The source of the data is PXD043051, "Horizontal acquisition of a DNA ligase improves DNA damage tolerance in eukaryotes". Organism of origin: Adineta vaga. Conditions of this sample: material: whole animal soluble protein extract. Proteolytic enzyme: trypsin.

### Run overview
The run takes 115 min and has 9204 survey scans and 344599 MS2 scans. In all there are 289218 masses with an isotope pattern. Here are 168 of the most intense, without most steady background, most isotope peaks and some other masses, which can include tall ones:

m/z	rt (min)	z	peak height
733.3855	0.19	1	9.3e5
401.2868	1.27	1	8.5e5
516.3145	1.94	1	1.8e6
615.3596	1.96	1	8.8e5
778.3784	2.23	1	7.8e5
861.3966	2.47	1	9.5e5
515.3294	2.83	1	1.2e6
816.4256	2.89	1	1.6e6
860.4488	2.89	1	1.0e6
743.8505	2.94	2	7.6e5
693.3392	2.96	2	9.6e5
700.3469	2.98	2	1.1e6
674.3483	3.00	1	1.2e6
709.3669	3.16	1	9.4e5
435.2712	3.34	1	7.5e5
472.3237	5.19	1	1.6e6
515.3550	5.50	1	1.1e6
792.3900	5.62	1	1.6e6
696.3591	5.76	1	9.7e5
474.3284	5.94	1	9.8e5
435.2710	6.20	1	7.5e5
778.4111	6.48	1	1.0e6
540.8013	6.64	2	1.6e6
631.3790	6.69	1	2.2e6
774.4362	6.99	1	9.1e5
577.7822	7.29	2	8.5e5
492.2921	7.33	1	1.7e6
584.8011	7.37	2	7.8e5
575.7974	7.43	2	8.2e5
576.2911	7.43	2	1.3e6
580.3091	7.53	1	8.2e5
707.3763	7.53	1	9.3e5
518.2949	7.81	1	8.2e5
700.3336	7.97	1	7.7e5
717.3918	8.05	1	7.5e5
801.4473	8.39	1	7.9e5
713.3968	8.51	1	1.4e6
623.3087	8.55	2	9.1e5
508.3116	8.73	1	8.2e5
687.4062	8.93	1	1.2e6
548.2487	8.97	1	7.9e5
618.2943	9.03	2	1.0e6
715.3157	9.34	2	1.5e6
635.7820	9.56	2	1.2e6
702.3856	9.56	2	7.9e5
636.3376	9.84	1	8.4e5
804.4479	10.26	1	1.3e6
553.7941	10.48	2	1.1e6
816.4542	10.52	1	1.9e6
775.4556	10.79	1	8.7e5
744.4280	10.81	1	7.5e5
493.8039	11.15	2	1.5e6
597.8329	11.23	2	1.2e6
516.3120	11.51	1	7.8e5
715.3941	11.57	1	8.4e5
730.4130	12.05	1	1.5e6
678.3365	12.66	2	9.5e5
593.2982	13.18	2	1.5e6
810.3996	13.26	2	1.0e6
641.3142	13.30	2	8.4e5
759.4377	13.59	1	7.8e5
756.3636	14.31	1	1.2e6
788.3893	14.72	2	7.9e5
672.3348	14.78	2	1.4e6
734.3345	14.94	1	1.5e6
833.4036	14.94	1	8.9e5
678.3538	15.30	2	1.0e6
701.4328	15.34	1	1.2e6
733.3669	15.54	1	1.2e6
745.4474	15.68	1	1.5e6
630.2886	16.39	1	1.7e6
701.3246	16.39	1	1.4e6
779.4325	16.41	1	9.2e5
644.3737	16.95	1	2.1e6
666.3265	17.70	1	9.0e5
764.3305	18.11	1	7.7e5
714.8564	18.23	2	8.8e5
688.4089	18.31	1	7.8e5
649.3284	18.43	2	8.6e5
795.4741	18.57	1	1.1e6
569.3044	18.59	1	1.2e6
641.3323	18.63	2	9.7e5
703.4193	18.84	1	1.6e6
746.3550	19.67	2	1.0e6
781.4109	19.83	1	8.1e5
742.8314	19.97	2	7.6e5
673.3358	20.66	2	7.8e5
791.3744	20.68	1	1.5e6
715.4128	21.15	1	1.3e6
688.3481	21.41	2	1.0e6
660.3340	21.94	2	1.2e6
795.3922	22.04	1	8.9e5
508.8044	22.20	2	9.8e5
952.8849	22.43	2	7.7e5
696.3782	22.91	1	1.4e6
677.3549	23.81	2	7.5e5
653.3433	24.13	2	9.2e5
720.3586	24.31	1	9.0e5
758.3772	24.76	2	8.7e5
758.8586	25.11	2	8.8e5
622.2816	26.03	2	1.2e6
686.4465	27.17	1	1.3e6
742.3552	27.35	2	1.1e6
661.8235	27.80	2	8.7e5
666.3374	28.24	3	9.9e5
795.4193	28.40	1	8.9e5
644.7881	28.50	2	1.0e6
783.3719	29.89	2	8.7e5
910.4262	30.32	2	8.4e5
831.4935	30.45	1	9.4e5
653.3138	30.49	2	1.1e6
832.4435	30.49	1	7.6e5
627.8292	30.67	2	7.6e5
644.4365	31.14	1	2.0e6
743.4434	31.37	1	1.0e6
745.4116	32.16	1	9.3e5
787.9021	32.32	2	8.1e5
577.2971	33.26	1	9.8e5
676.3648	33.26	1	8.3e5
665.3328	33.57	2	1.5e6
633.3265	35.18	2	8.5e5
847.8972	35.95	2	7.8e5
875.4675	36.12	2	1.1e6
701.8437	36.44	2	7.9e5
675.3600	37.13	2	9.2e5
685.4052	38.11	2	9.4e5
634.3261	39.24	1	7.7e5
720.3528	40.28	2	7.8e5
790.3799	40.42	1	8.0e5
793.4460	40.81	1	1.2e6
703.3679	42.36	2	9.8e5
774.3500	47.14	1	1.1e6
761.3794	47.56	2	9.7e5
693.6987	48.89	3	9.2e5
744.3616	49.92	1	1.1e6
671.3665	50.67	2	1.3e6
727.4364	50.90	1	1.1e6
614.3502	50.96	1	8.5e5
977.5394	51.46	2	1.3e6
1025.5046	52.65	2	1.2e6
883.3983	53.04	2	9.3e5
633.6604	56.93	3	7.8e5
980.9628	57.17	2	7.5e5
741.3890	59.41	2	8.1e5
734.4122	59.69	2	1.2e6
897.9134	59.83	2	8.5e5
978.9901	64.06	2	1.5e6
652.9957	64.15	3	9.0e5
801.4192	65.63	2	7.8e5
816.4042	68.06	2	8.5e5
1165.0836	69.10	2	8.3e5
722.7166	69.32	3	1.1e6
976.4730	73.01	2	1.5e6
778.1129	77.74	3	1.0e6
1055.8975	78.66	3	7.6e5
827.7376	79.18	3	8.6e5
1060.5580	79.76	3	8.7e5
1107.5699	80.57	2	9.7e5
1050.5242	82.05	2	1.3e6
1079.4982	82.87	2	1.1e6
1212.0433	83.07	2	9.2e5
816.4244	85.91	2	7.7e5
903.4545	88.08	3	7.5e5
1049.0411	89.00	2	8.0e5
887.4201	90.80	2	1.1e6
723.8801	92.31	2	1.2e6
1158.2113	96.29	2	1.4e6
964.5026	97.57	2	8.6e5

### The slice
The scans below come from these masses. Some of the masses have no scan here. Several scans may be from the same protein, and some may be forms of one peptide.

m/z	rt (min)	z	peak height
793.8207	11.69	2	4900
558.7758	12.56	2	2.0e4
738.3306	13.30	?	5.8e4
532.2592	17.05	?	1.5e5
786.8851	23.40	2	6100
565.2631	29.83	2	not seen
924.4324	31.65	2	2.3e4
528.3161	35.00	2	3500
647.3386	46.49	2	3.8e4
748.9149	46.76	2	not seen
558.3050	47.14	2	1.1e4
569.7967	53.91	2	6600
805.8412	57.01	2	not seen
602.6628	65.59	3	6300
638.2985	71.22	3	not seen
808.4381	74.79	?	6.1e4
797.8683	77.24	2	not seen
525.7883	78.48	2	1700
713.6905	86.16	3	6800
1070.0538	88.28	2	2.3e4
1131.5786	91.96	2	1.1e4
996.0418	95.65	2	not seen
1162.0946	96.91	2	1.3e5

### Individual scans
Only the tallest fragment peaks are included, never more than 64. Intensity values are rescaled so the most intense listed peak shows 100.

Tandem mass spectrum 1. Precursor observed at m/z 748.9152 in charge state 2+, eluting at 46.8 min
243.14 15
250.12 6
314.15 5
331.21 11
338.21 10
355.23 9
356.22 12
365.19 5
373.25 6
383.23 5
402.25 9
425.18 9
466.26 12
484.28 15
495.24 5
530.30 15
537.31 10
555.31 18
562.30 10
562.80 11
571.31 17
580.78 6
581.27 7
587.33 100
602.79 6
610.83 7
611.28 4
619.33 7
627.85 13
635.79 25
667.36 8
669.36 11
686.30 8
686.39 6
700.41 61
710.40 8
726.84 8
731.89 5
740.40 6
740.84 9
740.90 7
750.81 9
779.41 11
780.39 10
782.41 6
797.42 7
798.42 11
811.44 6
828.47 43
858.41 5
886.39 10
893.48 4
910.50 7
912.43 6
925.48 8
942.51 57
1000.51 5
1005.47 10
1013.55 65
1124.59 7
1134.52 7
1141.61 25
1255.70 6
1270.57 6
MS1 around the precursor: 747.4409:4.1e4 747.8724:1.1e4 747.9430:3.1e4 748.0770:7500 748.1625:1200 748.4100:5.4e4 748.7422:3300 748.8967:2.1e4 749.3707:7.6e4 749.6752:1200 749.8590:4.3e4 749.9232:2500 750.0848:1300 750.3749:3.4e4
Leading candidate: ELLQANQLGGAAGVR
Conf.: near certain, 99%
Runners-up: none found
Source protein: MMS19 nucleotide excision repair protein (XAT740_LOCUS18278, A0A814P2A7, Adineta ricciae)
Explained peaks: 331.21: y3, 402.25: y4, 530.30: y6, 587.33: y7, 700.41: y8, 828.47: y9, 942.51: y10, 1013.55: y11, 1141.61: y12, 571.31: y12²⁺, 627.85: y13²⁺, 243.14: b2, 356.22: b3, 484.28: b4, 555.31: b5, 669.36: b6, 797.42: b7, 910.50: b8, 811.44: y9-NH3, 925.48: y10-NH3, 1124.59: y12-NH3, 562.80: y12-NH3²⁺, 619.33: y13-NH3²⁺, 338.21: b3-H2O, 466.26: b4-H2O, 537.31: b5-H2O, 779.41: b7-H2O, 780.39: b7-NH3, 893.48: b8-NH3, 740.40: parent-NH3²⁺, 314.15: internal QAN, 355.23: internal LLQ, 740.90: parent-NH3²⁺ M+1

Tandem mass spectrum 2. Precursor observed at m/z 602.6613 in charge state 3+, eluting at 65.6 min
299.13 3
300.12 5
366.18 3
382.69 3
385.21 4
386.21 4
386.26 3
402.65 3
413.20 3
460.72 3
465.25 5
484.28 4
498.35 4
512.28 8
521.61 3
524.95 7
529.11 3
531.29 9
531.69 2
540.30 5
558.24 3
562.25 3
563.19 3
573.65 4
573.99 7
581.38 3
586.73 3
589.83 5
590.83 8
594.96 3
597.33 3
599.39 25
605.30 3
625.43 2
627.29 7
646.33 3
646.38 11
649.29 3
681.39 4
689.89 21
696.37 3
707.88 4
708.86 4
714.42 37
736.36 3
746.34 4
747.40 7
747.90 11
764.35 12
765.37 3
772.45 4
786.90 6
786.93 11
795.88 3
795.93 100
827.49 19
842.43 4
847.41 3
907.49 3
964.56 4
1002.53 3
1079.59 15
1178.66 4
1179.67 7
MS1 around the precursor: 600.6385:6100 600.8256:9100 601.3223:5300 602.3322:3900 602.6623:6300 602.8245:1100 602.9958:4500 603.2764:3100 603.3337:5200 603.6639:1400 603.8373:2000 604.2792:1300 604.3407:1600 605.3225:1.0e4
Leading candidate: SEPNSIVDHIDTLLPR
Conf.: very likely, 90%
Runners-up: none found
Source protein: MMS19 nucleotide excision repair protein (XAT740_LOCUS18278, A0A814P2A7, Adineta ricciae)
Explained peaks: 498.35: y4, 599.39: y5, 714.42: y6, 827.49: y7, 964.56: y8, 1079.59: y9, 540.30: y9²⁺, 1178.66: y10, 589.83: y10²⁺, 646.38: y11²⁺, 689.89: y12²⁺, 581.38: y5-H2O, 531.29: y9-H2O²⁺, 786.93: y14-NH3²⁺, 299.13: internal PNS, 366.18: internal DHI

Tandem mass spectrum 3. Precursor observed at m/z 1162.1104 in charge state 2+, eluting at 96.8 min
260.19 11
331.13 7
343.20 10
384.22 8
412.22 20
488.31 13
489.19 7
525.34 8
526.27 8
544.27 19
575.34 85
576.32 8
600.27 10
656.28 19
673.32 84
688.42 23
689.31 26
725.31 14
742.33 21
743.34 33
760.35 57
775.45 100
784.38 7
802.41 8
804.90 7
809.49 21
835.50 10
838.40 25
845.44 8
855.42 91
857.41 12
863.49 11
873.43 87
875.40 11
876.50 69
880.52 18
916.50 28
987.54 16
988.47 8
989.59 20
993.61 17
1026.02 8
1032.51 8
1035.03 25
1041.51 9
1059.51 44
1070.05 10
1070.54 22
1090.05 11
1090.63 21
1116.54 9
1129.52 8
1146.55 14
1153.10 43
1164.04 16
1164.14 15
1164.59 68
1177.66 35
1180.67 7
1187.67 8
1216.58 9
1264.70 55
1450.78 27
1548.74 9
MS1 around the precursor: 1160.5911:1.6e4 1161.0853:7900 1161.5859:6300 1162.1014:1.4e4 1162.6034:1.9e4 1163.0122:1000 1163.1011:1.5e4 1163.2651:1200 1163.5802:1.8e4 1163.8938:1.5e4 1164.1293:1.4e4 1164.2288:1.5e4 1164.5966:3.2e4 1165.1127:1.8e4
Leading candidate: ALASSNESIWSASLQSISDLIK via the M+3 peak
Conf.: very likely, 95%
Runners-up: none found
Source protein: MMS19 nucleotide excision repair protein (XAT740_LOCUS18278, A0A814P2A7, Adineta ricciae)
Explained peaks: 260.19: y2, 488.31: y4, 575.34: y5, 688.42: y6, 775.45: y7, 544.27: b6, 673.32: b7, 760.35: b8, 873.43: b9, 1059.51: b10, 1146.55: b11, 412.22: b5-H2O, 526.27: b6-H2O, 656.28: b7-NH3, 742.33: b8-H2O, 855.42: b9-H2O, 1041.51: b10-H2O, 1129.52: b11-NH3, 743.34: b8-H2O M+1

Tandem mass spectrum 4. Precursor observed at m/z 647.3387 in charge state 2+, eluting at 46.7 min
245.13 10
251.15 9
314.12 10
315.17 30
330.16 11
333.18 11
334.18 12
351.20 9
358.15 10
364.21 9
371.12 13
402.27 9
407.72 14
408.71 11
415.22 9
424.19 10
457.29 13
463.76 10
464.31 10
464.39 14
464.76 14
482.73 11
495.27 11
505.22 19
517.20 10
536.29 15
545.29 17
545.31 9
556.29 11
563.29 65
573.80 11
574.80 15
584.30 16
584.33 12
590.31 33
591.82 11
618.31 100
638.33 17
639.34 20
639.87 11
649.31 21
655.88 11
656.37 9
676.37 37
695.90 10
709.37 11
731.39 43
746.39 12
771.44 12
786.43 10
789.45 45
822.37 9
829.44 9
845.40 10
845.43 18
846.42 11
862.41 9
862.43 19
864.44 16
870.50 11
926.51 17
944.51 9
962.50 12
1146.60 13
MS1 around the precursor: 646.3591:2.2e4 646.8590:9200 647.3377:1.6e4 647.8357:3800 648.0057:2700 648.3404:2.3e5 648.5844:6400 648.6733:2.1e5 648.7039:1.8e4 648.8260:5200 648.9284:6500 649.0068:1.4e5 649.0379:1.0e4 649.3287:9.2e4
Leading candidate: FGYHLIMVEGK
Conf.: near certain, 99%
Runners-up: none found
Source protein: a variant or close relative of Peptidyl-prolyl cis-trans isomerase NIMA-interacting 4 (XAT740_LOCUS41131, A0A815V9C8, Adineta ricciae)
Explained peaks: 333.18: y3, 563.29: y5, 676.37: y6, 789.45: y7, 926.51: y8, 463.76: y8²⁺, 545.29: y9²⁺, 1146.60: y10, 573.80: y10²⁺, 505.22: b4, 618.31: b5, 731.39: b6, 862.43: b7, 315.17: y3-H2O, 415.22: y4-NH3, 771.44: y7-H2O, 536.29: y9-H2O²⁺, 590.31: a5, 638.33: parent-H2O²⁺, 245.13: internal IM, 251.15: internal HL, 358.15: internal GYH, 457.29: internal LIMV, 495.27: internal HLIM

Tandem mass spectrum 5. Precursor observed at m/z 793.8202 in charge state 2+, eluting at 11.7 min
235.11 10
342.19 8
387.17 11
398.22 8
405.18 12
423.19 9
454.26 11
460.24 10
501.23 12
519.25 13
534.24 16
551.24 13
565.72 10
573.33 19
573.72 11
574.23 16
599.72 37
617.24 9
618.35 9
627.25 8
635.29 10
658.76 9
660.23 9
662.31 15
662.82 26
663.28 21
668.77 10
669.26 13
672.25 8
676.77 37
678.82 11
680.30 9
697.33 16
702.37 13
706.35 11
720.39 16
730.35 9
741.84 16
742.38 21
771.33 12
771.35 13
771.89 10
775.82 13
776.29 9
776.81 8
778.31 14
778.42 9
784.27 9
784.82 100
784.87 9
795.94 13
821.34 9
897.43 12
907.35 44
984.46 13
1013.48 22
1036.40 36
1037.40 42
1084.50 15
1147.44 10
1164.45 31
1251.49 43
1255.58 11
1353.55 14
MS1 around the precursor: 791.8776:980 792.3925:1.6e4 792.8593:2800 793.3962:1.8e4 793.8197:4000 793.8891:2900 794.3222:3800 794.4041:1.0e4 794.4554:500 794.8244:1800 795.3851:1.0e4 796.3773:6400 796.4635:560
Leading candidate: YATSQEEDEEQ[Deamidated]EK
Conf.: very likely, 95%
Runners-up: none found
Source protein: MMS19 nucleotide excision repair protein (XAT740_LOCUS18278, A0A814P2A7, Adineta ricciae)
Explained peaks: 534.24: y4, 663.28: y5, 778.31: y6, 907.35: y7, 1036.40: y8, 1164.45: y9, 1251.49: y10, 676.77: y11²⁺, 235.11: b2, 423.19: b4, 551.24: b5, 680.30: b6, 1147.44: y9-NH3, 573.72: y9-H2O²⁺, 617.24: y10-H2O²⁺, 405.18: b4-H2O, 784.82: parent-H2O²⁺, 1037.40: y8 M+1

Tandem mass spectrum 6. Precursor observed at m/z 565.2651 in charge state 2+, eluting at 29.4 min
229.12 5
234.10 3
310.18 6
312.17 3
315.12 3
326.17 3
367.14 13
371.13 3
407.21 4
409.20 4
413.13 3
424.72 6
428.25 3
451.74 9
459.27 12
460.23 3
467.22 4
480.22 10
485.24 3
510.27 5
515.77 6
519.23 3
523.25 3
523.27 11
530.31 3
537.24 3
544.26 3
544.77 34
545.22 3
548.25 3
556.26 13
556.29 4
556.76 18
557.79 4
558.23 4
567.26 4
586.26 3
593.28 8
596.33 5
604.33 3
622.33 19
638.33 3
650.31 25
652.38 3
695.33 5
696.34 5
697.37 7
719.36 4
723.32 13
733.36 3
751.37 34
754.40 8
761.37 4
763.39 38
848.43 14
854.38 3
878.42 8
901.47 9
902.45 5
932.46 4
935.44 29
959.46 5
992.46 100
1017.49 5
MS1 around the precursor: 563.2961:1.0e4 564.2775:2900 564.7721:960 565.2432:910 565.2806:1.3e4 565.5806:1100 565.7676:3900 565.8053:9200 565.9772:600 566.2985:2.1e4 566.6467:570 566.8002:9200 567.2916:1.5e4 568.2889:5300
Leading candidate: HGGDLGWMTR
Conf.: near certain, 99%
Runners-up: none found
Source protein: Peptidyl-prolyl cis-trans isomerase NIMA-interacting 4 (XAT740_LOCUS41131, A0A815V9C8, Adineta ricciae)
Explained peaks: 407.21: y3, 593.28: y4, 650.31: y5, 763.39: y6, 878.42: y7, 935.44: y8, 992.46: y9, 367.14: b4, 480.22: b5, 537.24: b6, 723.32: b7, 234.10: b3-H2O, 519.23: b6-H2O, 695.33: a7, 556.26: parent-H2O²⁺, 556.76: parent-H2O²⁺ M+1
Probably co-isolated: IDFGTHINGR (2+, m/z 565.29): 229.12: b2, 459.27: y4, 697.37: y6, 754.40: y7, 901.47: y8

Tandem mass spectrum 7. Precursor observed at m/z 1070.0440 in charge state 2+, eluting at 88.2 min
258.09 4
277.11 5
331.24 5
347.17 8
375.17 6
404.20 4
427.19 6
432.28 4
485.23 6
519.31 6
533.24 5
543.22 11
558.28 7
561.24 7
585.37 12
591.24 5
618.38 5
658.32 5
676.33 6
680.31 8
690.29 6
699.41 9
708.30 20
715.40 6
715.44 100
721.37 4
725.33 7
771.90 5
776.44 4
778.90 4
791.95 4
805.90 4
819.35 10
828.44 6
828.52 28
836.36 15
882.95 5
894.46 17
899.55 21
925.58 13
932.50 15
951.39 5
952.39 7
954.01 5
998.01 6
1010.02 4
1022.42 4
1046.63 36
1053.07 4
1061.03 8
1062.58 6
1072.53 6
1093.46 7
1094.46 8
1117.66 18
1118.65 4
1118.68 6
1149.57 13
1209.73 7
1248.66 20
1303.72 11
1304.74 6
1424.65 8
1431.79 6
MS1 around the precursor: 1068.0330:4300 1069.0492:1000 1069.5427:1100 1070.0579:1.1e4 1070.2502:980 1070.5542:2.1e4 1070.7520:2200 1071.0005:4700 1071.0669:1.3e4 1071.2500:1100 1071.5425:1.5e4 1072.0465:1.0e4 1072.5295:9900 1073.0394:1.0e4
Leading candidate: GSMVGEFQDAAFALPVSTLAK
Conf.: near certain, 99%
Runners-up: none found
Source protein: Peptidyl-prolyl cis-trans isomerase NIMA-interacting 4 (XAT740_LOCUS41131, A0A815V9C8, Adineta ricciae)
Explained peaks: 331.24: y3, 432.28: y4, 519.31: y5, 618.38: y6, 715.44: y7, 828.52: y8, 899.55: y9, 1046.63: y10, 1117.66: y11, 1303.72: y13, 1431.79: y14, 882.95: y17²⁺, 932.50: y18²⁺, 998.01: y19²⁺, 375.17: b4, 561.24: b6, 708.30: b7, 836.36: b8, 951.39: b9, 1022.42: b10, 1093.46: b11, 1424.65: b14, 258.09: b3-H2O, 543.22: b6-H2O, 690.29: b7-H2O, 819.35: b8-NH3, 347.17: a4, 533.24: a6, 680.31: a7, 1061.03: parent-H2O²⁺, 1094.46: b11 M+1

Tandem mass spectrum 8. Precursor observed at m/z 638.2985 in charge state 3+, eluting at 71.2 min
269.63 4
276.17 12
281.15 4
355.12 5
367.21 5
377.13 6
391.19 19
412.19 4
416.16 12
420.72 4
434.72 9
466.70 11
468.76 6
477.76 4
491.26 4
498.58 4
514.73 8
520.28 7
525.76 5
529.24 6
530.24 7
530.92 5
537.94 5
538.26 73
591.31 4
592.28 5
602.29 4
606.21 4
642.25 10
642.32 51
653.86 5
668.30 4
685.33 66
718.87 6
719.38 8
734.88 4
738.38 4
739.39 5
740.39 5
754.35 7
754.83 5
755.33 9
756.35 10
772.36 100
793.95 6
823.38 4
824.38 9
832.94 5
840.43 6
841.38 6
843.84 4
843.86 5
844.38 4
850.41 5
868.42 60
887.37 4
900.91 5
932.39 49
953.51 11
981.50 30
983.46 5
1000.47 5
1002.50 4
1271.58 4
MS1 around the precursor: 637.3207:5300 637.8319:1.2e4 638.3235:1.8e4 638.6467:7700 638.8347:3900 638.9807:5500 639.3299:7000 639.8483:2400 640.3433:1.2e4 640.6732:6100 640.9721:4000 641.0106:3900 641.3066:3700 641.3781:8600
Leading candidate: LLYHDPELC[Carbamidomethyl]SFFDTR
Conf.: near certain, 99%
Runners-up: none found
Source protein: MMS19 nucleotide excision repair protein (XAT740_LOCUS18278, A0A814P2A7, Adineta ricciae)
Explained peaks: 276.17: y2, 391.19: y3, 538.26: y4, 269.63: y4²⁺, 685.33: y5, 772.36: y6, 932.39: y7, 466.70: y7²⁺, 1271.58: y10, 843.86: y13²⁺, 642.32: b5, 868.42: b7, 434.72: b7²⁺, 981.50: b8, 491.26: b8²⁺, 668.30: y5-NH3, 754.35: y6-H2O, 755.33: y6-NH3, 514.73: y8-NH3²⁺, 850.41: b7-H2O, 953.51: a8, 416.16: internal YHD, 529.24: internal LYHD

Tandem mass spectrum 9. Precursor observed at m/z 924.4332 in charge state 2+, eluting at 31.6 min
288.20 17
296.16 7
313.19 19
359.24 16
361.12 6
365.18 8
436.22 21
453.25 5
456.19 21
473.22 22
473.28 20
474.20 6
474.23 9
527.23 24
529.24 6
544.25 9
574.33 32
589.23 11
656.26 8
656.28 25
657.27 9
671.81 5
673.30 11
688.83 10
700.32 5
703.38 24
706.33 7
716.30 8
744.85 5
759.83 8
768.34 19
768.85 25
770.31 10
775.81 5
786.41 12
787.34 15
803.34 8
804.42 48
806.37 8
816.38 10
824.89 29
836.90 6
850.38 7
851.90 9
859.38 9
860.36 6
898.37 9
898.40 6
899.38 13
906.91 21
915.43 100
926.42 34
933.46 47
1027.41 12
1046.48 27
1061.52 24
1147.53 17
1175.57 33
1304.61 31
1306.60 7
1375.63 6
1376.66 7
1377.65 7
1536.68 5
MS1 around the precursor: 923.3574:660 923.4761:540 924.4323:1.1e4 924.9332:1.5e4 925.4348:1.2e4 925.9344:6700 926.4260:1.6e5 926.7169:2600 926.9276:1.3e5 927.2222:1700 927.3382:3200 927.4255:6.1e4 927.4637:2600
Leading candidate: QALC[Carbamidomethyl]AENQETETNALR
Conf.: near certain, 99%
Runners-up: none found
Source protein: a variant or close relative of MMS19 nucleotide excision repair protein (XAT740_LOCUS18278, A0A814P2A7, Adineta ricciae)
Explained peaks: 288.20: y2, 359.24: y3, 473.28: y4, 574.33: y5, 703.38: y6, 804.42: y7, 933.46: y8, 1061.52: y9, 1175.57: y10, 1304.61: y11, 1375.63: y12, 768.34: y13²⁺, 824.89: y14²⁺, 313.19: b3, 473.22: b4, 544.25: b5, 673.30: b6, 787.34: b7, 786.41: y7-H2O, 759.83: y13-NH3²⁺, 816.38: y14-NH3²⁺, 851.90: y15-NH3²⁺, 296.16: b3-NH3, 456.19: b4-NH3, 527.23: b5-NH3, 656.28: b6-NH3, 770.31: b7-NH3, 898.37: b8-NH3, 1027.41: b9-NH3, 915.43: parent-H2O²⁺, 361.12: internal C[Carbamidomethyl]AE, 474.20: internal LC[Carbamidomethyl]AE, 768.85: y13²⁺ M+1

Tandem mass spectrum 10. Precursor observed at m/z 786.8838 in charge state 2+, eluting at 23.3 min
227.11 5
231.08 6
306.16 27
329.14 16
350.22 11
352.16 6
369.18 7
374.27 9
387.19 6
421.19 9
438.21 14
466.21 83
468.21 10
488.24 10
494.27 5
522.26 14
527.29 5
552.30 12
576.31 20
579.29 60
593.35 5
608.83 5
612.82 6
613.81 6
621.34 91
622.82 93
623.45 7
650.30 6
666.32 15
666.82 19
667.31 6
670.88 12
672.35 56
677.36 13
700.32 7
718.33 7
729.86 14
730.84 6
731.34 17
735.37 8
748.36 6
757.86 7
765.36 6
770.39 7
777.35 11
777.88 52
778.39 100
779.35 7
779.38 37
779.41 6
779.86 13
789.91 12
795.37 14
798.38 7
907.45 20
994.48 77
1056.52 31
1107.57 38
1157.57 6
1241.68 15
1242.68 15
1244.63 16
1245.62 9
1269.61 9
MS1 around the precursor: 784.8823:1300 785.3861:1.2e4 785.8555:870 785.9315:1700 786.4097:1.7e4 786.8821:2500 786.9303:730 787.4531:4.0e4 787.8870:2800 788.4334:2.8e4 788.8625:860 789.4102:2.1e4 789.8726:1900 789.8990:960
Leading candidate: NDVHLSETTSSNLR
Conf.: near certain, 99%
Runners-up: none found
Source protein: glutamine--fructose-6-phosphate transaminase (isomerizing) (EDS130_LOCUS31425, A0A815ELI7, Adineta ricciae)
Explained peaks: 576.31: y5, 677.36: y6, 907.45: y8, 994.48: y9, 1107.57: y10, 1244.63: y11, 622.82: y11²⁺, 672.35: y12²⁺, 729.86: y13²⁺, 329.14: b3, 466.21: b4, 579.29: b5, 666.32: b6, 795.37: b7, 613.81: y11-H2O²⁺, 438.21: a4, 777.88: parent-H2O²⁺, 350.22: internal VHL, 352.16: internal DVH

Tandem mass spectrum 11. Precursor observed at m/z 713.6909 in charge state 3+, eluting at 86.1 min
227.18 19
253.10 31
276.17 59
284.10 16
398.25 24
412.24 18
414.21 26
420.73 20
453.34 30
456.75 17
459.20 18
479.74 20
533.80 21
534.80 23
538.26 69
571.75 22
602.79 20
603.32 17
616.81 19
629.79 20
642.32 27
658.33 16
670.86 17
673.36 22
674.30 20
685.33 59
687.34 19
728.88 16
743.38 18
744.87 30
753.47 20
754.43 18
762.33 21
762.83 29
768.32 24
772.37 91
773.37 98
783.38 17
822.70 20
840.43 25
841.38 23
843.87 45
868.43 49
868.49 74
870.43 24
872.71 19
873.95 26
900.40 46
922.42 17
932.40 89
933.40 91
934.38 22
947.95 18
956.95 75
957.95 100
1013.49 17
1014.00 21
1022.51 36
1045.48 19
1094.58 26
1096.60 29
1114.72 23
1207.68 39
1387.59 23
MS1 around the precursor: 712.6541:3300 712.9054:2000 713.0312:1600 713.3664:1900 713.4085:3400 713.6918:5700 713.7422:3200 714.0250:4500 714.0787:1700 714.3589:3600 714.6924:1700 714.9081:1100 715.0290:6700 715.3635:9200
Against scan 8, the neutral mass is about 226.18 Da heavier. Recurring here: scan 8's y2, y4, y5, y6, y7 and y13²⁺. Shifted by that mass: scan 8's b5 to 868.49 (b7 here), b7 to 1094.58 (b9 here), b8 to 1207.68 (b10 here).
Leading candidate: LLLLYHDPELC[Carbamidomethyl]SFFDTR
Conf.: near certain, 99%
Runners-up: none found
Source protein: MMS19 nucleotide excision repair protein (XAT740_LOCUS18278, A0A814P2A7, Adineta ricciae)
Explained peaks: 276.17: y2, 538.26: y4, 685.33: y5, 772.37: y6, 932.40: y7, 1045.48: y8, 762.33: y12²⁺, 843.87: y13²⁺, 900.40: y14²⁺, 956.95: y15²⁺, 1013.49: y16²⁺, 227.18: b2, 453.34: b4, 753.47: b6, 868.49: b7, 1094.58: b9, 1207.68: b10, 947.95: y15-H2O²⁺, 762.83: y12²⁺ M+1, 933.40: y7 M+1

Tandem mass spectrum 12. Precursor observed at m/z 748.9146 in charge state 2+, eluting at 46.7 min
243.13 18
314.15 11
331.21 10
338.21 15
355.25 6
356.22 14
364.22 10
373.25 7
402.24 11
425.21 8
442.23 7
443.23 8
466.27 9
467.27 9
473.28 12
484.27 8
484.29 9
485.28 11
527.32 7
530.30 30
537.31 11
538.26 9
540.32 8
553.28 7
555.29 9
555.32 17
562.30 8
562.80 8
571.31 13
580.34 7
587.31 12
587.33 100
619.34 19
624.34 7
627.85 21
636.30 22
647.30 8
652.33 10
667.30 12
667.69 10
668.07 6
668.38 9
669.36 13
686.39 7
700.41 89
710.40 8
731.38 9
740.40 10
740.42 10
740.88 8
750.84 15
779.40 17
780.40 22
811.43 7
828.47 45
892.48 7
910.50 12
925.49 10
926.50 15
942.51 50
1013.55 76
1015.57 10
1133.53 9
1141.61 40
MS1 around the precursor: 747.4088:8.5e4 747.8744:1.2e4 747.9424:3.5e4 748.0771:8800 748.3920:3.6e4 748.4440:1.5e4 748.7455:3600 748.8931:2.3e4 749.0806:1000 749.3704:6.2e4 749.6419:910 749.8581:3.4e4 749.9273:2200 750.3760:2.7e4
Same precursor as scan 1 and at about the same time. Shared peaks include that scan's y7, y8, y9, y10, y11, y12, y12²⁺ and y13²⁺.
Leading candidate: ELLQANQLGGAAGVR
Conf.: near certain, 99%
Runners-up: none found
Source protein: MMS19 nucleotide excision repair protein (XAT740_LOCUS18278, A0A814P2A7, Adineta ricciae)
Explained peaks: 331.21: y3, 402.24: y4, 473.28: y5, 530.30: y6, 587.33: y7, 700.41: y8, 828.47: y9, 942.51: y10, 1013.55: y11, 1141.61: y12, 571.31: y12²⁺, 627.85: y13²⁺, 243.13: b2, 356.22: b3, 484.27: b4, 555.32: b5, 669.36: b6, 910.50: b8, 925.49: y10-NH3, 562.80: y12-NH3²⁺, 619.34: y13-NH3²⁺, 338.21: b3-H2O, 466.27: b4-H2O, 537.31: b5-H2O, 652.33: b6-NH3, 779.40: b7-H2O, 780.40: b7-NH3, 892.48: b8-H2O, 740.40: parent-NH3²⁺, 314.15: internal QAN

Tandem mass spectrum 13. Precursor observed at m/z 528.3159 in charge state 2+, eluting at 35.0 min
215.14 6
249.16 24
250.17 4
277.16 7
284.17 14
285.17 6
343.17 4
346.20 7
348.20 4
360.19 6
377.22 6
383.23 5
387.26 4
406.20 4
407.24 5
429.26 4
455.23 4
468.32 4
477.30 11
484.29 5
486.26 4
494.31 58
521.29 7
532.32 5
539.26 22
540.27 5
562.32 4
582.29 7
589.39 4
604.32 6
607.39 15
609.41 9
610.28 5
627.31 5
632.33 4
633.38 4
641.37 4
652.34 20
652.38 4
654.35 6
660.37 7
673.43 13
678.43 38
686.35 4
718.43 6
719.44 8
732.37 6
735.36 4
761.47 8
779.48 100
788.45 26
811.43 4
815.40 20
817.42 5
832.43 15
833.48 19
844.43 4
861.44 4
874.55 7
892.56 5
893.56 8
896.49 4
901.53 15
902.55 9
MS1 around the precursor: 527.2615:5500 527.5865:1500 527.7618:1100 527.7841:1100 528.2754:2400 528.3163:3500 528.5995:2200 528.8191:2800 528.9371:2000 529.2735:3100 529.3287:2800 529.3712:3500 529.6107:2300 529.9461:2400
Leading candidate: YLTALPIHK
Conf.: near certain, 99%
Runners-up: none found
Source protein: MMS19 nucleotide excision repair protein (XAT740_LOCUS18278, A0A814P2A7, Adineta ricciae)
Explained peaks: 284.17: y2, 494.31: y4, 607.39: y5, 678.43: y6, 779.48: y7, 892.56: y8, 277.16: b2, 562.32: b5, 761.47: y7-H2O, 874.55: y8-H2O, 360.19: b3-H2O, 641.37: b6-H2O, 249.16: a2, 215.14: internal LT, 348.20: internal PIH

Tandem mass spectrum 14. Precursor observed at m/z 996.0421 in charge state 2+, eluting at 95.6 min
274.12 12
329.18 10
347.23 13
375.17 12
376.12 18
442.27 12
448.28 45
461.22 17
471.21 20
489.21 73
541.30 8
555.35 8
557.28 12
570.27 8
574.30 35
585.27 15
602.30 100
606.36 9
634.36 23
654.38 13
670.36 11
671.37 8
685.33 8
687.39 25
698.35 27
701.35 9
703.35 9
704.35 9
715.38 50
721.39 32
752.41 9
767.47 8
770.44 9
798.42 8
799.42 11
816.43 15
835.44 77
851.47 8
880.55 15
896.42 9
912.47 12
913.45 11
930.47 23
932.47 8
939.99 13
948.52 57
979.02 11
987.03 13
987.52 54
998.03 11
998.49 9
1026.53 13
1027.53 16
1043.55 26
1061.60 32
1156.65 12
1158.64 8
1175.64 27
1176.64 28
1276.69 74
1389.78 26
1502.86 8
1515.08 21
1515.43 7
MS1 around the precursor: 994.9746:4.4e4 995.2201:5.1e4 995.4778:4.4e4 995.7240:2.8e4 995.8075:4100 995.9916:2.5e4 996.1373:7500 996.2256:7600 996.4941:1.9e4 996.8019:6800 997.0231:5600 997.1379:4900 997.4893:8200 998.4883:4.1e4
Leading candidate: IC[Carbamidomethyl]TNLLTNLINSWTVTK
Conf.: near certain, 99%
Runners-up: none found
Source protein: MMS19 nucleotide excision repair protein (XAT740_LOCUS18278, A0A814P2A7, Adineta ricciae)
Explained peaks: 347.23: y3, 448.28: y4, 634.36: y5, 721.39: y6, 835.44: y7, 948.52: y8, 1061.60: y9, 1175.64: y10, 1276.69: y11, 1389.78: y12, 1502.86: y13, 274.12: b2, 375.17: b3, 489.21: b4, 602.30: b5, 715.38: b6, 816.43: b7, 930.47: b8, 1043.55: b9, 1156.65: b10, 471.21: b4-H2O, 585.27: b5-NH3, 698.35: b6-NH3, 798.42: b7-H2O, 912.47: b8-H2O, 913.45: b8-NH3, 1026.53: b9-NH3, 574.30: a5, 687.39: a6, 987.03: parent-H2O²⁺, 987.52: parent-NH3²⁺, 329.18: internal TNL, 1027.53: b9-NH3 M+1, 1176.64: y10 M+1

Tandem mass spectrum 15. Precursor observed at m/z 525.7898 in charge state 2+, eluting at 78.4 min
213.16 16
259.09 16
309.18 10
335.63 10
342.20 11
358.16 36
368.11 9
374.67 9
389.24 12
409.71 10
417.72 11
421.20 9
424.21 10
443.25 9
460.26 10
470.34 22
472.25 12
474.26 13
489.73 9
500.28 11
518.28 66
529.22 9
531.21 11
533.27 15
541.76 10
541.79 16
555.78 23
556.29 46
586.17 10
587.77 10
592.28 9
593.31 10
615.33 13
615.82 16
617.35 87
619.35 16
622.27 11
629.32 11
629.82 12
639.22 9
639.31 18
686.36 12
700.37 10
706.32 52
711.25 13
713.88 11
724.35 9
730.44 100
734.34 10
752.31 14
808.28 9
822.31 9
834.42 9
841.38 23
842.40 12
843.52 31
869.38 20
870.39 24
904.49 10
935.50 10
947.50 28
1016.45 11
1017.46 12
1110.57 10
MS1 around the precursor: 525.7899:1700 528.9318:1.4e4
Leading candidate: unassigned

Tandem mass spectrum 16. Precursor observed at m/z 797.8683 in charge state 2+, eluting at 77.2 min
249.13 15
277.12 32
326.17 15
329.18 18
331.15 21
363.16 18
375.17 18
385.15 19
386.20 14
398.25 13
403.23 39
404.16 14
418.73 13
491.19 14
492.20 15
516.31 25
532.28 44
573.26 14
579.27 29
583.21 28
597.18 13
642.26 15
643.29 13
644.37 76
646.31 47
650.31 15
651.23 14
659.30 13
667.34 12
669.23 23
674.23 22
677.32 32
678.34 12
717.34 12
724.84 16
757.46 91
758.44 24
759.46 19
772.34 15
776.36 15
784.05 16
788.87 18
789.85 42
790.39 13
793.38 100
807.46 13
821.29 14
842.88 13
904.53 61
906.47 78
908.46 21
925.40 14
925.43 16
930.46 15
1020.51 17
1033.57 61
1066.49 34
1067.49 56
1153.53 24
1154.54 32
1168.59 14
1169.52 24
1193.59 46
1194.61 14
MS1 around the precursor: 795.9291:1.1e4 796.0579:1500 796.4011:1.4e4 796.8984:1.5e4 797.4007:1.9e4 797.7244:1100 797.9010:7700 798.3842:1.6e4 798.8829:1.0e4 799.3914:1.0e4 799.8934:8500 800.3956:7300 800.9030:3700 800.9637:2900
Leading candidate: EFYSC[Carbamidomethyl]LFNEIDR via the M+2 peak
Conf.: very likely, 90%
Runners-up: none found
Source protein: MMS19 nucleotide excision repair protein (XAT740_LOCUS18278, A0A814P2A7, Adineta ricciae)
Explained peaks: 403.23: y3, 532.28: y4, 646.31: y5, 793.38: y6, 906.47: y7, 1066.49: y8, 1153.53: y9, 277.12: b2, 386.20: y3-NH3, 776.36: y6-NH3, 669.23: b5-H2O, 249.13: a2, 1067.49: y8 M+1

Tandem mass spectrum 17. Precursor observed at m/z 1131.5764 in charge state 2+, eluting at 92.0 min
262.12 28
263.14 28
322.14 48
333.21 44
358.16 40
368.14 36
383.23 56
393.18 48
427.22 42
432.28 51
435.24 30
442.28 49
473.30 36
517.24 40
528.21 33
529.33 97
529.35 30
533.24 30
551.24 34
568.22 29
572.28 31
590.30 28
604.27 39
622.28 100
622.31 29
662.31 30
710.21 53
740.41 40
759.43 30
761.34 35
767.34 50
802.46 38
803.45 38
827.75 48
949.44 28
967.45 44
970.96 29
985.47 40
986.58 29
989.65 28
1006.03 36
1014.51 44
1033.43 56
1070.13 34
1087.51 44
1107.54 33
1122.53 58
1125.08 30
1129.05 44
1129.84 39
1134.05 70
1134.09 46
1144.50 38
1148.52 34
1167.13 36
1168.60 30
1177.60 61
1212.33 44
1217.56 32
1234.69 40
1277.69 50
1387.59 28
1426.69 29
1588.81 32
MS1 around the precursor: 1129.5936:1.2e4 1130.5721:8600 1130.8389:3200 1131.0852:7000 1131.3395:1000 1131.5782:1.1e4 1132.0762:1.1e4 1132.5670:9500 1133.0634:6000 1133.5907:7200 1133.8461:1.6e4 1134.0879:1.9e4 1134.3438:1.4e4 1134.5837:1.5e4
Leading candidate: SFSQTAYSIYQALC[Carbamidomethyl]LPVSVK
Conf.: near certain, 99%
Runners-up: none found
Source protein: MMS19 nucleotide excision repair protein (XAT740_LOCUS18278, A0A814P2A7, Adineta ricciae)
Explained peaks: 333.21: y3, 432.28: y4, 529.33: y5, 802.46: y7, 986.58: y9, 1277.69: y11, 1014.51: y18²⁺, 322.14: b3, 551.24: b5, 622.28: b6, 985.47: b9, 1148.52: b10, 1006.03: y18-NH3²⁺, 533.24: b5-H2O, 604.27: b6-H2O, 767.34: b7-H2O, 967.45: b9-H2O, 383.23: internal PVSV

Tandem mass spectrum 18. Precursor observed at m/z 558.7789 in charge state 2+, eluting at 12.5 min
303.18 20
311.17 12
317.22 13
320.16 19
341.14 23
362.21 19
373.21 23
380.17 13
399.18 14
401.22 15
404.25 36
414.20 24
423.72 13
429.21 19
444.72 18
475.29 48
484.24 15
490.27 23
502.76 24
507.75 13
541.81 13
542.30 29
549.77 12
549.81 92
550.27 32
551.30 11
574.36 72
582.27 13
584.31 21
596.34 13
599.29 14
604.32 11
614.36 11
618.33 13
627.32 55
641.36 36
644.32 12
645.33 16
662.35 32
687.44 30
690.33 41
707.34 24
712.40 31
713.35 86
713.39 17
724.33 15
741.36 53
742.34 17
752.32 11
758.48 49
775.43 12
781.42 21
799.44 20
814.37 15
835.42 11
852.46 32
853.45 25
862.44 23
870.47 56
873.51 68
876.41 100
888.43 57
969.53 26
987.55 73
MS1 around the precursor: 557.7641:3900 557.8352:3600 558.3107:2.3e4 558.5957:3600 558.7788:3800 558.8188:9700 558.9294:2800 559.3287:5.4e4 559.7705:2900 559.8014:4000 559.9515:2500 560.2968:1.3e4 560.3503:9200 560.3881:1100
Leading candidate: DLFNHQNTK
Conf.: near certain, 99%
Runners-up: none found
Source protein: glutamine--fructose-6-phosphate transaminase (isomerizing) (EDS130_LOCUS31425, A0A815ELI7, Adineta ricciae)
Explained peaks: 362.21: y3, 490.27: y4, 627.32: y5, 741.36: y6, 888.43: y7, 444.72: y7²⁺, 724.33: y6-NH3, 549.77: parent-H2O²⁺, 550.27: parent-NH3²⁺

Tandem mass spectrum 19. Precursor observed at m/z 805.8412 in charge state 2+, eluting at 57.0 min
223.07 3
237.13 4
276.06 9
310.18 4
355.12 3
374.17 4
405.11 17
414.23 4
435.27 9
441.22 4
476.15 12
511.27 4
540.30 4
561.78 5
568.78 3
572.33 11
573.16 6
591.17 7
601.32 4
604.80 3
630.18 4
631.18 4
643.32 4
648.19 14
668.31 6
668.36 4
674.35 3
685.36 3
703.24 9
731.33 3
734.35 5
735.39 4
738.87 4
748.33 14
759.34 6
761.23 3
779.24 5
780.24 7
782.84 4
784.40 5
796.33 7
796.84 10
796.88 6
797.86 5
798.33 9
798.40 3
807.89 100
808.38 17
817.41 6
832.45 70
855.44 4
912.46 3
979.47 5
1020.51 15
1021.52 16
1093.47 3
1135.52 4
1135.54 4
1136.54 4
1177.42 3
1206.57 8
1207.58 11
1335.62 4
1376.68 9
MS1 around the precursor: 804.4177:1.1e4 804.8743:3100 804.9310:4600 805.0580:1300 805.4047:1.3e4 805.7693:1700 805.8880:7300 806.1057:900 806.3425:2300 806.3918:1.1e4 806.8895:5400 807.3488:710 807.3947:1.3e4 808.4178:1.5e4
Leading candidate: DC[Carbamidomethyl]EADGMPYHLFR
Conf.: near certain, 99%
Runners-up: none found
Source protein: MMS19 nucleotide excision repair protein (XAT740_LOCUS18278, A0A814P2A7, Adineta ricciae)
Explained peaks: 435.27: y3, 572.33: y4, 735.39: y5, 832.45: y6, 1020.51: y8, 1135.54: y9, 1206.57: y10, 1335.62: y11, 668.31: y11²⁺, 748.33: y12²⁺, 276.06: b2, 405.11: b3, 476.15: b4, 591.17: b5, 648.19: b6, 779.24: b7, 573.16: b5-H2O, 630.18: b6-H2O, 761.23: b7-H2O, 796.84: parent-H2O²⁺, 511.27: internal PYHL, 1021.52: y8 M+1, 1136.54: y9 M+1, 1207.58: y10 M+1

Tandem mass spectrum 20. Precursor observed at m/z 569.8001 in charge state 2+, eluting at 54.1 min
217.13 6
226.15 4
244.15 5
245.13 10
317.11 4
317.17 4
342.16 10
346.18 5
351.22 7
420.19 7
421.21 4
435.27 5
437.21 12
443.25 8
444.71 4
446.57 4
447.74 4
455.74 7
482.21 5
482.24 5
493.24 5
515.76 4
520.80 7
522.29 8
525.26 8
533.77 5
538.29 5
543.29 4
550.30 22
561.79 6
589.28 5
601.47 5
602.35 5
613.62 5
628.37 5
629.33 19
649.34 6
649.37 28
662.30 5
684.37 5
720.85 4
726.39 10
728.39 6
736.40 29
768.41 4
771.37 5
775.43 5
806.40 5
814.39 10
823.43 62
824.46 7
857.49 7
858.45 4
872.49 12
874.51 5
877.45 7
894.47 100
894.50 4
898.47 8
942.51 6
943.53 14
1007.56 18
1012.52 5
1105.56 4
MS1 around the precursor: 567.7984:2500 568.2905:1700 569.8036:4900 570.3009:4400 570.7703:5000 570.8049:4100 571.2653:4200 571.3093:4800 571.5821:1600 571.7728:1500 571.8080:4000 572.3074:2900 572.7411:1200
Leading candidate: MLASSVIFDR
Conf.: near certain, 99%
Runners-up: none found
Source protein: MMS19 nucleotide excision repair protein (XAT740_LOCUS18278, A0A814P2A7, Adineta ricciae)
Explained peaks: 437.21: y3, 550.30: y4, 649.37: y5, 736.40: y6, 823.43: y7, 894.47: y8, 447.74: y8²⁺, 1007.56: y9, 245.13: b2, 806.40: y7-NH3, 684.37: b7-H2O

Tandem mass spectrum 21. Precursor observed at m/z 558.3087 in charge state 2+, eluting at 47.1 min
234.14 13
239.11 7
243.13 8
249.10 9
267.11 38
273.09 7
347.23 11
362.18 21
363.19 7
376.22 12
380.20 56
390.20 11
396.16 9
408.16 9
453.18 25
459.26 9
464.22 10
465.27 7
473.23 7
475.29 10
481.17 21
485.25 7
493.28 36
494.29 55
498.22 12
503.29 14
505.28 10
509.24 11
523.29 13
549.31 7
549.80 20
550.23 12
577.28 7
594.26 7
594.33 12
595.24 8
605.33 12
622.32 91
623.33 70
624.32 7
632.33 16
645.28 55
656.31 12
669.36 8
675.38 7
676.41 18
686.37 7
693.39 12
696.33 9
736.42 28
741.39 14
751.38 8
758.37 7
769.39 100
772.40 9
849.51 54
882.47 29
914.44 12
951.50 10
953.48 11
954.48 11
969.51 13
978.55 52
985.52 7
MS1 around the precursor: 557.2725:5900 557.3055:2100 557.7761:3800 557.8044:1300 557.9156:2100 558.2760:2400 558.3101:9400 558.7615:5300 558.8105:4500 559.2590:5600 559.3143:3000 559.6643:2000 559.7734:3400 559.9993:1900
Leading candidate: no reliable match

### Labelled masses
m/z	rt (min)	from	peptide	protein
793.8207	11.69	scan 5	YATSQEEDEEQ[Deamidated]EK	MMS19 nucleotide excision repair protein (A0A814P2A7)
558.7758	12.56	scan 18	DLFNHQNTK	glutamine--fructose-6-phosphate transaminase (isomerizing) (A0A815ELI7)
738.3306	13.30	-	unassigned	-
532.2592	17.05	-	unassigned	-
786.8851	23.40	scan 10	NDVHLSETTSSNLR	glutamine--fructose-6-phosphate transaminase (isomerizing) (A0A815ELI7)
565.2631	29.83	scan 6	HGGDLGWMTR	Peptidyl-prolyl cis-trans isomerase NIMA-interacting 4 (A0A815V9C8)
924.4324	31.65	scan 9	QALC[Carbamidomethyl]AENQETETNALR	a variant or close relative of MMS19 nucleotide excision repair protein (A0A814P2A7)
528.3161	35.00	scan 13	YLTALPIHK	MMS19 nucleotide excision repair protein (A0A814P2A7)
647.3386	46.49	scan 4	FGYHLIMVEGK	a variant or close relative of Peptidyl-prolyl cis-trans isomerase NIMA-interacting 4 (A0A815V9C8)
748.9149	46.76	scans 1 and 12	ELLQANQLGGAAGVR	MMS19 nucleotide excision repair protein (A0A814P2A7)
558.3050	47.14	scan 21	unassigned	-
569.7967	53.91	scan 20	MLASSVIFDR	MMS19 nucleotide excision repair protein (A0A814P2A7)
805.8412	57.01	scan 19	DC[Carbamidomethyl]EADGMPYHLFR	MMS19 nucleotide excision repair protein (A0A814P2A7)
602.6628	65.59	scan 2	SEPNSIVDHIDTLLPR	MMS19 nucleotide excision repair protein (A0A814P2A7)
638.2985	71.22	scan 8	LLYHDPELC[Carbamidomethyl]SFFDTR	MMS19 nucleotide excision repair protein (A0A814P2A7)
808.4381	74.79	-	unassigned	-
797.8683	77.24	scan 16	EFYSC[Carbamidomethyl]LFNEIDR via the M+2 peak	MMS19 nucleotide excision repair protein (A0A814P2A7)
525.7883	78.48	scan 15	unassigned	-
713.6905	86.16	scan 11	LLLLYHDPELC[Carbamidomethyl]SFFDTR	MMS19 nucleotide excision repair protein (A0A814P2A7)
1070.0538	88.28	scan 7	GSMVGEFQDAAFALPVSTLAK	Peptidyl-prolyl cis-trans isomerase NIMA-interacting 4 (A0A815V9C8)
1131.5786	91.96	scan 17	SFSQTAYSIYQALC[Carbamidomethyl]LPVSVK	MMS19 nucleotide excision repair protein (A0A814P2A7)
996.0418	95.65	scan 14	IC[Carbamidomethyl]TNLLTNLINSWTVTK	MMS19 nucleotide excision repair protein (A0A814P2A7)
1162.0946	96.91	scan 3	ALASSNESIWSASLQSISDLIK via the M+3 peak	MMS19 nucleotide excision repair protein (A0A814P2A7)

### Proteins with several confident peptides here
- Scans 1, 2, 3, 5, 8, 9, 11, 12, 13, 14, 16, 17, 19 and 20: 13 peptides of MMS19 nucleotide excision repair protein (XAT740_LOCUS18278, A0A814P2A7, Adineta ricciae) or of its close relatives.
- Scans 4, 6 and 7: 3 peptides of Peptidyl-prolyl cis-trans isomerase NIMA-interacting 4 (XAT740_LOCUS41131, A0A815V9C8, Adineta ricciae) or of its close relatives.
- Scans 10 and 18: 2 peptides of glutamine--fructose-6-phosphate transaminase (isomerizing) (EDS130_LOCUS31425, A0A815ELI7, Adineta ricciae). These scans cover residues 243-251 and 255-268 of its 722 residues.